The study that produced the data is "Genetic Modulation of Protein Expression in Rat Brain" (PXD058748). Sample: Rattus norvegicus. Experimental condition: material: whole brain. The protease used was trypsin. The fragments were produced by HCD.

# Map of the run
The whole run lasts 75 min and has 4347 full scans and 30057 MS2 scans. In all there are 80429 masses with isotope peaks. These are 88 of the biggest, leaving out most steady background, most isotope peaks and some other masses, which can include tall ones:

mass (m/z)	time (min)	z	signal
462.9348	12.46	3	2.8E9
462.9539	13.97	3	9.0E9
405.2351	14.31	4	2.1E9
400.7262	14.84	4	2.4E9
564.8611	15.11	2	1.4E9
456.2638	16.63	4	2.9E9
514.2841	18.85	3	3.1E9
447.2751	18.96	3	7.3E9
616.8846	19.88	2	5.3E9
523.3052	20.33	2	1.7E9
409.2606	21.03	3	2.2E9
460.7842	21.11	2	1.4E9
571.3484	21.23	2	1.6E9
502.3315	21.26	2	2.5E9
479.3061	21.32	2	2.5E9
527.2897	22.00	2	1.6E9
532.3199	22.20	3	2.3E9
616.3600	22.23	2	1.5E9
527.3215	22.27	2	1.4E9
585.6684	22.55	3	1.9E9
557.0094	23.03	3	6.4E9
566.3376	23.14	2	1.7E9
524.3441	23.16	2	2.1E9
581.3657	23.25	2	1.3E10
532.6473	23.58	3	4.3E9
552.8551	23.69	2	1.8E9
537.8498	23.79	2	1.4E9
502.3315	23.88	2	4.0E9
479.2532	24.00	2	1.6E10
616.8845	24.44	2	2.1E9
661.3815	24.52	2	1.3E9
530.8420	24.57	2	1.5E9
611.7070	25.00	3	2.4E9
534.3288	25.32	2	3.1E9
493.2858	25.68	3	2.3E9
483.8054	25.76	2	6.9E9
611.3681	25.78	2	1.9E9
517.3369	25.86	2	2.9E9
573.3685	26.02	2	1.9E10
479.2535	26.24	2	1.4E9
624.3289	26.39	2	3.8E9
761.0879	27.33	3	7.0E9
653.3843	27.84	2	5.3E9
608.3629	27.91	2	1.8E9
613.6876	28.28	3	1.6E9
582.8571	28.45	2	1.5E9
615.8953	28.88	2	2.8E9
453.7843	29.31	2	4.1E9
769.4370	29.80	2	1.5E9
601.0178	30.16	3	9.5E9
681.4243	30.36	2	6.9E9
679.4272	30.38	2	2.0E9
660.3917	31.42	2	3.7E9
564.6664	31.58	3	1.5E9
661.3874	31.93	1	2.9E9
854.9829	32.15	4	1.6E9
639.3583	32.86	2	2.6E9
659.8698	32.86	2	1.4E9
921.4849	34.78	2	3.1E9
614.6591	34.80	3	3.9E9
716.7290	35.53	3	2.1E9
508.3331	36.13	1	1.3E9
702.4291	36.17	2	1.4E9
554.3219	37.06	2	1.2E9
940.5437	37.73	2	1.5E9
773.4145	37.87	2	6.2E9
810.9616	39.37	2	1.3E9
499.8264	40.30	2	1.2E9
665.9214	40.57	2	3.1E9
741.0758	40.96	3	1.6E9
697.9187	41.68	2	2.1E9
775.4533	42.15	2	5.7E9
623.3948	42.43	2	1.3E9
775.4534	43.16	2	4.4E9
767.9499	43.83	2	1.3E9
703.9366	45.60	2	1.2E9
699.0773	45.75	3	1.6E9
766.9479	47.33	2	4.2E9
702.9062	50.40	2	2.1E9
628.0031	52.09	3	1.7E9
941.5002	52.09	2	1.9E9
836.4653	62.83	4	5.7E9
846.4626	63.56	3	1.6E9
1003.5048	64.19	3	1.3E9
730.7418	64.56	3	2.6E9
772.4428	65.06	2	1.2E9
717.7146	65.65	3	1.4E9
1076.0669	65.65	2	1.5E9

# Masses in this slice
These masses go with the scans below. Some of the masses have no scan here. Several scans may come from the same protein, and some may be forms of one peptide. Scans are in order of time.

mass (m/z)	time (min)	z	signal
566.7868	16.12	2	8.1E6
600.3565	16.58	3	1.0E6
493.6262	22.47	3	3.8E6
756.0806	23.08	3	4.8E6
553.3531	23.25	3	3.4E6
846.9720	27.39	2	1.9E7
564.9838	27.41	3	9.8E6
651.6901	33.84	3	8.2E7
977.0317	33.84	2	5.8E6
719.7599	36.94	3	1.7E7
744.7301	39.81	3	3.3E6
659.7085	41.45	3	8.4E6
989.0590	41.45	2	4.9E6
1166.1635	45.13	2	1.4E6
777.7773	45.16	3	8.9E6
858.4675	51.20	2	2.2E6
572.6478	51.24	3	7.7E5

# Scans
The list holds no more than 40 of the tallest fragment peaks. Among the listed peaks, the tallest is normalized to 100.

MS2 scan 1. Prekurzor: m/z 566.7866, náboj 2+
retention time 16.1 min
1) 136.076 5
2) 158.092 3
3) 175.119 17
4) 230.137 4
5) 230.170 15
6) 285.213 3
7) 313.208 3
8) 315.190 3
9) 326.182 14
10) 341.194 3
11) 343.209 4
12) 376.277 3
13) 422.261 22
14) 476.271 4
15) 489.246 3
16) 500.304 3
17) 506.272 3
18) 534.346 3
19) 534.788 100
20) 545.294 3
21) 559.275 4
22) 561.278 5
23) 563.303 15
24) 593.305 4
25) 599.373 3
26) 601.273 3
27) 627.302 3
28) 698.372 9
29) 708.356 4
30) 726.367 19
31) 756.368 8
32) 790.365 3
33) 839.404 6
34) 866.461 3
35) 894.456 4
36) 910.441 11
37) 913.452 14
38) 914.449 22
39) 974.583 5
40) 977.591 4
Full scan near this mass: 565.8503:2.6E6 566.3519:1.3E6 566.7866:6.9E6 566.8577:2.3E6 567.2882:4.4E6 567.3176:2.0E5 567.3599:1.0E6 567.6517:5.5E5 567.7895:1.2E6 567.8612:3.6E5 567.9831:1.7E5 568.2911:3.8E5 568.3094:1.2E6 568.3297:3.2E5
Candidates:
  [TMT6plex]-M[Oxidation]YSYPAR (0.99)
From: Heterogeneous nuclear ribonucleoprotein C (Hnrnpc, G3V9R8)
Fragment matches: y1 at 175.119 | y3 at 343.209 | y4 at 506.272 | y5 at 593.305 | y6 at 756.368 | b3 at 627.302 | b4 at 790.365 | y1-17 at 158.092 | y3-17 at 326.182 | y4-17 at 489.246 | b2-64 at 476.271 | b3-64 at 563.303 | b4-64 at 726.367 | b6-64 at 894.456 | prec-64^2+ at 534.788 | Imm-Y at 136.076 | tag ion at 230.170

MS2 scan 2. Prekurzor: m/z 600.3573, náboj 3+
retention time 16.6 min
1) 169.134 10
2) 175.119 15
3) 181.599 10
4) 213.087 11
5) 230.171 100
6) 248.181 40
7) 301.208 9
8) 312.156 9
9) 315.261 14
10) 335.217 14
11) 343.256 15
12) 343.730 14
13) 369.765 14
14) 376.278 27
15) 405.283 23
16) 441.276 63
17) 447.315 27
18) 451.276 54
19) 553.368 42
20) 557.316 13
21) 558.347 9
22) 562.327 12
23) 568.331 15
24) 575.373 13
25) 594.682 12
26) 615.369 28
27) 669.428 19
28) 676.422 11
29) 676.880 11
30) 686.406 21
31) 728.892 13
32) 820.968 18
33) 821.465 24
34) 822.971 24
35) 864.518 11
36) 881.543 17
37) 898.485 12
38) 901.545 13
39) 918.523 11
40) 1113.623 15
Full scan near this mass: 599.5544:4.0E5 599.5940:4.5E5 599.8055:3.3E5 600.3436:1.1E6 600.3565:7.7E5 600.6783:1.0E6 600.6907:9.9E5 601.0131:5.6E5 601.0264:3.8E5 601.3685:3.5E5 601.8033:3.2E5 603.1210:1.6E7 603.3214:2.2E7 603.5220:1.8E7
Candidates:
  [TMT6plex]-ALRPVDQNTQAK[TMT6plex] (0.99)
From: Histone-lysine N-methyltransferase, H3 lysine-36 specific (Nsd1, A0A8I6AMN8)
Fragment matches: y1 at 376.278 | y2 at 447.315 | y3 at 575.373 | y4 at 676.422 | y6 at 918.523 | b1 at 301.208 | b6 at 881.543 | b6^2+ at 441.276 | b8^2+ at 562.327 | b10^2+ at 676.880 | y3-17 at 558.347 | b3-17 at 553.368 | b6-17 at 864.518 | prec-17^3+ at 594.682 | int PVD at 312.156 | tag ion at 230.171

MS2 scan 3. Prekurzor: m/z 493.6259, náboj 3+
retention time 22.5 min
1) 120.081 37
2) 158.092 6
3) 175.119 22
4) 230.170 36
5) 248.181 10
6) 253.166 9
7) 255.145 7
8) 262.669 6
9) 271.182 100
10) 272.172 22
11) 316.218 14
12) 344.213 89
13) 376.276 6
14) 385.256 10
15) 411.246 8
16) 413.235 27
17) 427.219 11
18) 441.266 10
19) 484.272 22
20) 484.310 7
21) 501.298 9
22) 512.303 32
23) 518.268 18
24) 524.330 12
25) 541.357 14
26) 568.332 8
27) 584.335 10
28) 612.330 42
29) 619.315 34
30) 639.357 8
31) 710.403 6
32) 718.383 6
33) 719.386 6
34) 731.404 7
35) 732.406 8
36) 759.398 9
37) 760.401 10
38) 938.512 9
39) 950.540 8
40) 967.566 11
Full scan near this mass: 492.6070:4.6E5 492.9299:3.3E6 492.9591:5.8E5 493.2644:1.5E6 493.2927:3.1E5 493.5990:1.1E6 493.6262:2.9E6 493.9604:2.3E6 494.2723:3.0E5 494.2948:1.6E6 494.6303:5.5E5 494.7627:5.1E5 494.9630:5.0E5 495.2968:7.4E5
Candidates:
  [TMT6plex]-NPAPTIDIRPR (0.99)
From: Gamma-aminobutyric acid receptor subunit gamma-2 (Gabrg2, P18508)
Fragment matches: y1 at 175.119 | y2 at 272.172 | y4 at 541.357 | y4^2+ at 271.182 | y8 at 967.566 | y10^2+ at 568.332 | b1 at 344.213 | b2 at 441.266 | b3 at 512.303 | b5 at 710.403 | b7 at 938.512 | y1-17 at 158.092 | y2-17 at 255.145 | y3-17 at 411.246 | y4-17 at 524.330 | y4-17^2+ at 262.669 | y5-17 at 639.357 | y8-17 at 950.540 | a1 at 316.218 | a3 at 484.310 | int PTID at 427.219 | tag ion at 230.170

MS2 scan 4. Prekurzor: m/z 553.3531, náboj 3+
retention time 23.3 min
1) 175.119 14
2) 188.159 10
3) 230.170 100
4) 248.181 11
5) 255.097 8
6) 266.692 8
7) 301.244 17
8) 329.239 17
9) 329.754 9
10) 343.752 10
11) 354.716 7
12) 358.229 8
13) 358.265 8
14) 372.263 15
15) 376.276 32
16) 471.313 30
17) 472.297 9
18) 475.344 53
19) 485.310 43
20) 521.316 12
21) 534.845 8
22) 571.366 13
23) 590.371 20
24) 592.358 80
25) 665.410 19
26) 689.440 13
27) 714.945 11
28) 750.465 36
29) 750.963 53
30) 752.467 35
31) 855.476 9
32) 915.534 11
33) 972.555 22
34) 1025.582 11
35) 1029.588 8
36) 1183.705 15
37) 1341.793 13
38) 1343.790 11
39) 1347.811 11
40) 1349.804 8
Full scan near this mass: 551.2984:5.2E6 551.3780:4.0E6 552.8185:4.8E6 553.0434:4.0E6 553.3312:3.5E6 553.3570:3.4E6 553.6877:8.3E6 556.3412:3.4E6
Candidates:
  [TMT6plex]-VK[TMT6plex]GPEVDVK[TMT6plex] (0.99)
From: AHNAK nucleoprotein (Ahnak, A0ABK0LFP9)
Fragment matches: y1 at 376.276 | y2 at 475.344 | y3 at 590.371 | y4 at 689.440 | y6 at 915.534 | y7 at 972.555 | y8^2+ at 665.410 | b1 at 329.239 | b2^2+ at 343.752 | b3^2+ at 372.263 | b5^2+ at 485.310 | b6^2+ at 534.845 | b7 at 1183.705 | b7^2+ at 592.358 | y1-18 at 358.265 | a1 at 301.244 | tag ion at 230.170

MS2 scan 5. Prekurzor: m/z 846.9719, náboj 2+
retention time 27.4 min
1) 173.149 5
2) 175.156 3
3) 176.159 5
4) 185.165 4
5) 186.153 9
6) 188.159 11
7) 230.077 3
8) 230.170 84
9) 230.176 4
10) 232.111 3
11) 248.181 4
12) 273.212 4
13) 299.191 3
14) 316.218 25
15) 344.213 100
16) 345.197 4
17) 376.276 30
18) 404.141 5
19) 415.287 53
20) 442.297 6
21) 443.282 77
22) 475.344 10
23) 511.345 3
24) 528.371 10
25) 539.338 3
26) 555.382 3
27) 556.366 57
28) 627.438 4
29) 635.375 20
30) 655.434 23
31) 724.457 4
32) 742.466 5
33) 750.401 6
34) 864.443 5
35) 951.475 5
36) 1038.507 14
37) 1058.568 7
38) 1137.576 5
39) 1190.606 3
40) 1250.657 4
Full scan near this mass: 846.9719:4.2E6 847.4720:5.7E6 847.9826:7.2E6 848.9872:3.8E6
Candidates:
  [TMT6plex]-NVLVSSNDC[Carbamidomethyl]VK[TMT6plex] (0.99)
From: Focal adhesion kinase 1 (Ptk2, O35346)
Fragment matches: y1 at 376.276 | y2 at 475.344 | y3 at 635.375 | y4 at 750.401 | y5 at 864.443 | y6 at 951.475 | y7 at 1038.507 | y8 at 1137.576 | y9 at 1250.657 | b1 at 344.213 | b2 at 443.282 | b3 at 556.366 | b4 at 655.434 | b5 at 742.466 | b8 at 1058.568 | b3-17 at 539.338 | b5-18 at 724.457 | a1 at 316.218 | a2 at 415.287 | a3 at 528.371 | a4 at 627.438 | int ND at 230.077 | int SSND at 404.141 | tag ion at 230.170

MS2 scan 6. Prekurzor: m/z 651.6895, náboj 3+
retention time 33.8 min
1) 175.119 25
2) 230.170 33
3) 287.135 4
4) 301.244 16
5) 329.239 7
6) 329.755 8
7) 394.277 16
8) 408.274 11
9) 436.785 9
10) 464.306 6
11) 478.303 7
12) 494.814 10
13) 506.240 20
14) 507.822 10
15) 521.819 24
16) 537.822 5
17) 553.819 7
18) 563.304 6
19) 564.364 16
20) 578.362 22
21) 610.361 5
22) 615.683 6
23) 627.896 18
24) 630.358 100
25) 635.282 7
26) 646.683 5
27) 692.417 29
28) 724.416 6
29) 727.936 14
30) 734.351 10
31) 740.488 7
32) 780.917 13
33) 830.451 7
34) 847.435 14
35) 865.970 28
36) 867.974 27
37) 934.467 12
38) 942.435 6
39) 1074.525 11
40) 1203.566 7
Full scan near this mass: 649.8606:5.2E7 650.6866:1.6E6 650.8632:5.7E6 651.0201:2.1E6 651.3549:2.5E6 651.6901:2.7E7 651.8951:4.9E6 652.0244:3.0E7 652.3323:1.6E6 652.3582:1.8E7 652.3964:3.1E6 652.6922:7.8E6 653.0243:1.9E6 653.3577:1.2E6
Candidates:
  [TMT6plex]-VK[TMT6plex]EGM[Oxidation]SIVEAMER (0.99)
From: Peptidyl-prolyl cis-trans isomerase A (Ppia, P10111)
Fragment matches: y1 at 175.119 | y4 at 506.240 | y5 at 635.282 | y6 at 734.351 | y7 at 847.435 | y8 at 934.467 | b1 at 329.239 | b3^2+ at 408.274 | b4^2+ at 436.785 | b6^2+ at 553.819 | b7^2+ at 610.361 | b9^2+ at 724.416 | y2-17 at 287.135 | y10-64 at 1074.525 | y11-64 at 1203.566 | a1 at 301.244 | prec-64^3+ at 630.358 | tag ion at 230.170

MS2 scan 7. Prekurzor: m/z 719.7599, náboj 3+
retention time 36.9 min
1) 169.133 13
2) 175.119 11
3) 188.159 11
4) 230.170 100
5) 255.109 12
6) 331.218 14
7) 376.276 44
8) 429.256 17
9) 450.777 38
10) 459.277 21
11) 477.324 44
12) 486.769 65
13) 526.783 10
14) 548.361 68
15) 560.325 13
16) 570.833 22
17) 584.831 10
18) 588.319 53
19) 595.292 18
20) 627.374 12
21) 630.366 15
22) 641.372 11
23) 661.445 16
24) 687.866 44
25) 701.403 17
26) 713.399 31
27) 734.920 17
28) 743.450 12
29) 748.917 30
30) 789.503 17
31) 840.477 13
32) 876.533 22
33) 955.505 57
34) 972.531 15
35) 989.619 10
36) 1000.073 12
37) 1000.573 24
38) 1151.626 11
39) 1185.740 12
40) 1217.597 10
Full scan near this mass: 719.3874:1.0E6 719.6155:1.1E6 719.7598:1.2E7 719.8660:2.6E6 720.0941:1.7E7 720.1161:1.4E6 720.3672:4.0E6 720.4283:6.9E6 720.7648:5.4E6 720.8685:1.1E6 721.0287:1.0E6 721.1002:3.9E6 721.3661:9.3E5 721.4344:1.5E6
Candidates:
  [TMT6plex]-TQELRDPVLSGAIATK[TMT6plex] (0.99)
From: Choline/ethanolamine kinase (Chkb, O54783)
Fragment matches: y1 at 376.276 | y2 at 477.324 | y3 at 548.361 | y4 at 661.445 | y6 at 789.503 | y7 at 876.533 | y8 at 989.619 | y10 at 1185.740 | b1 at 331.218 | b2 at 459.277 | b3 at 588.319 | b4 at 701.403 | b5^2+ at 429.256 | b6 at 972.531 | b6^2+ at 486.769 | b8^2+ at 584.831 | b9^2+ at 641.372 | b11^2+ at 713.399 | b12^2+ at 748.917 | b5-17 at 840.477 | b6-17 at 955.505 | b7-17^2+ at 526.783 | b8-17 at 1151.626 | a3 at 560.325 | tag ion at 230.170

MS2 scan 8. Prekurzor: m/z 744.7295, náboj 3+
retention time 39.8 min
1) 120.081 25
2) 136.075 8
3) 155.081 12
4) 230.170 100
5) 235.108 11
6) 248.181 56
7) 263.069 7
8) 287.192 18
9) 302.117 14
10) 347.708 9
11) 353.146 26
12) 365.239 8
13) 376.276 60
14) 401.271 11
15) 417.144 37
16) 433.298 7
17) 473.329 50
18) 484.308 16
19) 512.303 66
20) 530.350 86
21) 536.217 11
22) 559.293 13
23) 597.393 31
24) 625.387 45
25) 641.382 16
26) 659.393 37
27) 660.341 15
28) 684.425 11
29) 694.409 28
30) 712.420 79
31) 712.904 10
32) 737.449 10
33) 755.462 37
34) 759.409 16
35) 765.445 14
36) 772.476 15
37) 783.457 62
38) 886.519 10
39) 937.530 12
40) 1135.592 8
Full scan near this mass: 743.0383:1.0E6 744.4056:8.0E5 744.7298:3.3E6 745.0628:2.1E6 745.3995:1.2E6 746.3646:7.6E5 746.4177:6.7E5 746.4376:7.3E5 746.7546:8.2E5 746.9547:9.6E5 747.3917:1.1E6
Candidates:
  [TMT6plex]-GPQISAPGM[Oxidation]DFNLEGPK[TMT6plex] (0.99)
From: AHNAK nucleoprotein (Ahnak, A0ABK0LFP9)
Fragment matches: y1 at 376.276 | y2 at 473.329 | y3 at 530.350 | y4 at 659.393 | y5 at 772.476 | y6 at 886.519 | b1 at 287.192 | b3 at 512.303 | b4 at 625.387 | b5 at 712.420 | b6 at 783.457 | b8 at 937.530 | y4-18 at 641.382 | b5-18 at 694.409 | b6-18 at 765.445 | b10-64 at 1135.592 | a3 at 484.308 | a4 at 597.393 | a5 at 684.425 | a6 at 755.462 | int PG at 155.081 | int M[Oxidation]D at 263.069 | int PGM[Oxidation] at 302.117 | int PGM[Oxidation]D at 417.144 | Imm-F at 120.081 | tag ion at 230.170

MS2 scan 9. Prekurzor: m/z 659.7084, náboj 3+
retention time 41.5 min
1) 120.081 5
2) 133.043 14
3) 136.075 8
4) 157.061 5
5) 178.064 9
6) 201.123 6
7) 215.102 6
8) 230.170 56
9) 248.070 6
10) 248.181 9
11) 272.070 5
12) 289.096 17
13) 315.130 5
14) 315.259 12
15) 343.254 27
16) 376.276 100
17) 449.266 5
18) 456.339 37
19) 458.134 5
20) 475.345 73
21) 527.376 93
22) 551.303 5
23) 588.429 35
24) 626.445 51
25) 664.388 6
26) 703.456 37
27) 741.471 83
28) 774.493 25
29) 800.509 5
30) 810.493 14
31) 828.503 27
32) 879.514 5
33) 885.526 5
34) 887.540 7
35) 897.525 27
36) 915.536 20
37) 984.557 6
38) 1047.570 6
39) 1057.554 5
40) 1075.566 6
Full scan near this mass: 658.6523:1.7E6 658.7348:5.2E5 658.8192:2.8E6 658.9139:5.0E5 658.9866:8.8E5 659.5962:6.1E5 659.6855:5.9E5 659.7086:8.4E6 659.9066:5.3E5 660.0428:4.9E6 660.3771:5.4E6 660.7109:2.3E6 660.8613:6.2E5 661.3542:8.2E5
Candidates:
  [TMT6plex]-ILAVDSSC[Carbamidomethyl]QADLVK[TMT6plex] (0.99)
From: Regulatory associated protein of MTOR, complex 1 (Rptor, D3ZDU2)
Fragment matches: y1 at 376.276 | y2 at 475.345 | y3 at 588.429 | y4 at 703.456 | y5 at 774.493 | b1 at 343.254 | b2 at 456.339 | b3 at 527.376 | b4 at 626.445 | b5 at 741.471 | b6 at 828.503 | b7 at 915.536 | b8 at 1075.566 | y6-17 at 885.526 | b6-18 at 810.493 | b7-18 at 897.525 | b8-18 at 1057.554 | a1 at 315.259 | a6 at 800.509 | a7 at 887.540 | a8 at 1047.570 | int VD at 215.102 | int SC[Carbamidomethyl] at 248.070 | int C[Carbamidomethyl]Q at 289.096 | int QAD at 315.130 | Imm-C(cam) at 133.043 | tag ion at 230.170

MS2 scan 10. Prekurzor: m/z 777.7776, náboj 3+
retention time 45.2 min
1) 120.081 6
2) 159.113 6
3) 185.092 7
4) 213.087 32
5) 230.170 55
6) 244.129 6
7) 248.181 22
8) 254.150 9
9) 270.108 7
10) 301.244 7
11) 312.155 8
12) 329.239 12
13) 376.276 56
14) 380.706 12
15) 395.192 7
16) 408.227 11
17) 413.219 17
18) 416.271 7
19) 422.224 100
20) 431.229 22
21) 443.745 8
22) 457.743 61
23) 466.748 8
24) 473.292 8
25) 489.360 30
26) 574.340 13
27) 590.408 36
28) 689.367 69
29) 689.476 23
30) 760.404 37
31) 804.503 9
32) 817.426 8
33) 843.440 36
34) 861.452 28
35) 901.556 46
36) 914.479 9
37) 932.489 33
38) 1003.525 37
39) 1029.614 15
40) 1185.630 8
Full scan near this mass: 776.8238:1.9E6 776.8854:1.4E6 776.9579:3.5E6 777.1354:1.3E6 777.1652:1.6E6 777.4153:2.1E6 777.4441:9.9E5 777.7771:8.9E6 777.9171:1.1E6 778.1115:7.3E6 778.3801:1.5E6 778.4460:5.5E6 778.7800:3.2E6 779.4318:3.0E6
Candidates:
  [TMT6plex]-VSGTDATAALSVGAPDVTLK[TMT6plex] (0.99)
From: AHNAK nucleoprotein (Ahnak, A0ABK0LFP9)
Fragment matches: y1 at 376.276 | y2 at 489.360 | y3 at 590.408 | y4 at 689.476 | y5 at 804.503 | y6 at 901.556 | y8 at 1029.614 | b1 at 329.239 | b2 at 416.271 | b3 at 473.292 | b4 at 574.340 | b5 at 689.367 | b6 at 760.404 | b7 at 861.452 | b8 at 932.489 | b9 at 1003.525 | b7-18 at 843.440 | b8-18 at 914.479 | b11-18 at 1185.630 | a1 at 301.244 | int PD-28 at 185.092 | int PD at 213.087 | int ATA at 244.129 | int PDV at 312.155 | tag ion at 230.170

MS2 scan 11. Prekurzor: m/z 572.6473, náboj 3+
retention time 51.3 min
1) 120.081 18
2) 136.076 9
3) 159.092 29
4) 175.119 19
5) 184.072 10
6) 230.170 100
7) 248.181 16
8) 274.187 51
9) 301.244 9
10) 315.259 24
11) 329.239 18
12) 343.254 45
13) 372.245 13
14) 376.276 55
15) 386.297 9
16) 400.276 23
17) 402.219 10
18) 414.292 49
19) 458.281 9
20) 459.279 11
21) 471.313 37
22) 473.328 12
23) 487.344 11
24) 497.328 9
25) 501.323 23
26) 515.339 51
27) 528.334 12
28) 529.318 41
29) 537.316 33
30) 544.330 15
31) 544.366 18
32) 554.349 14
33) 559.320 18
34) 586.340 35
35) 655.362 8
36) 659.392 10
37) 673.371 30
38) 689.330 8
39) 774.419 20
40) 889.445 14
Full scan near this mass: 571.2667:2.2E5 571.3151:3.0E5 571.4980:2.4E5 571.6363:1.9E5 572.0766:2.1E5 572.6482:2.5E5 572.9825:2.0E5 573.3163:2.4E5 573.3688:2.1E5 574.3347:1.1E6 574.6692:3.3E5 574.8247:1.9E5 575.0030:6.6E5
Candidates:
  [TMT6plex]-AAVDSWNAIVADVR (0.99)
From: RING-type E3 ubiquitin transferase (Dzip3, D4A1V8)
Fragment matches: y1 at 175.119 | y2 at 274.187 | y5 at 559.320 | b2 at 372.245 | b3 at 471.313 | b4 at 586.340 | b5 at 673.371 | b5-18 at 655.362 | Imm-W at 159.092 | tag ion at 230.170

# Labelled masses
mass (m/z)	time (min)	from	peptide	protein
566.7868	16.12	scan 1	[TMT6plex]-M[Oxidation]YSYPAR	Hnrnpc
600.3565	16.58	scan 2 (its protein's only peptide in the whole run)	[TMT6plex]-ALRPVDQNTQAK[TMT6plex]	Nsd1 (rests on one peptide)
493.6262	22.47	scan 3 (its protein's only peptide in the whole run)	[TMT6plex]-NPAPTIDIRPR	Gabrg2 (rests on one peptide)
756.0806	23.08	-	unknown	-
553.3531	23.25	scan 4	[TMT6plex]-VK[TMT6plex]GPEVDVK[TMT6plex]	Ahnak
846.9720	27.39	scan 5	[TMT6plex]-NVLVSSNDC[Carbamidomethyl]VK[TMT6plex]	Ptk2
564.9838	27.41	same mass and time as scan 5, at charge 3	[TMT6plex]-NVLVSSNDC[Carbamidomethyl]VK[TMT6plex]	Ptk2
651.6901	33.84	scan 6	[TMT6plex]-VK[TMT6plex]EGM[Oxidation]SIVEAMER	Ppia
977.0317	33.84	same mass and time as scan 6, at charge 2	[TMT6plex]-VK[TMT6plex]EGM[Oxidation]SIVEAMER	Ppia
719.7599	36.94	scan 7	[TMT6plex]-TQELRDPVLSGAIATK[TMT6plex]	Chkb
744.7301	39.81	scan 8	[TMT6plex]-GPQISAPGM[Oxidation]DFNLEGPK[TMT6plex]	Ahnak
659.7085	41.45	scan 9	[TMT6plex]-ILAVDSSC[Carbamidomethyl]QADLVK[TMT6plex]	Rptor
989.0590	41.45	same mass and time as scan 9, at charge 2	[TMT6plex]-ILAVDSSC[Carbamidomethyl]QADLVK[TMT6plex]	Rptor
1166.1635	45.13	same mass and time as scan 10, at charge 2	[TMT6plex]-VSGTDATAALSVGAPDVTLK[TMT6plex]	Ahnak
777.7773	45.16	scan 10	[TMT6plex]-VSGTDATAALSVGAPDVTLK[TMT6plex]	Ahnak
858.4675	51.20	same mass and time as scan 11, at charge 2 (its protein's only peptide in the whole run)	[TMT6plex]-AAVDSWNAIVADVR	Dzip3 (rests on one peptide)
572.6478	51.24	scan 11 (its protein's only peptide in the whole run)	[TMT6plex]-AAVDSWNAIVADVR	Dzip3 (rests on one peptide)

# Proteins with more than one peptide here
- Scans 4, 8 and 10: 3 peptides of AHNAK nucleoprotein (Ahnak, A0ABK0LFP9). These scans cover residues 635-643, 5149-5168 and 5246-5262 of its 5678 residues.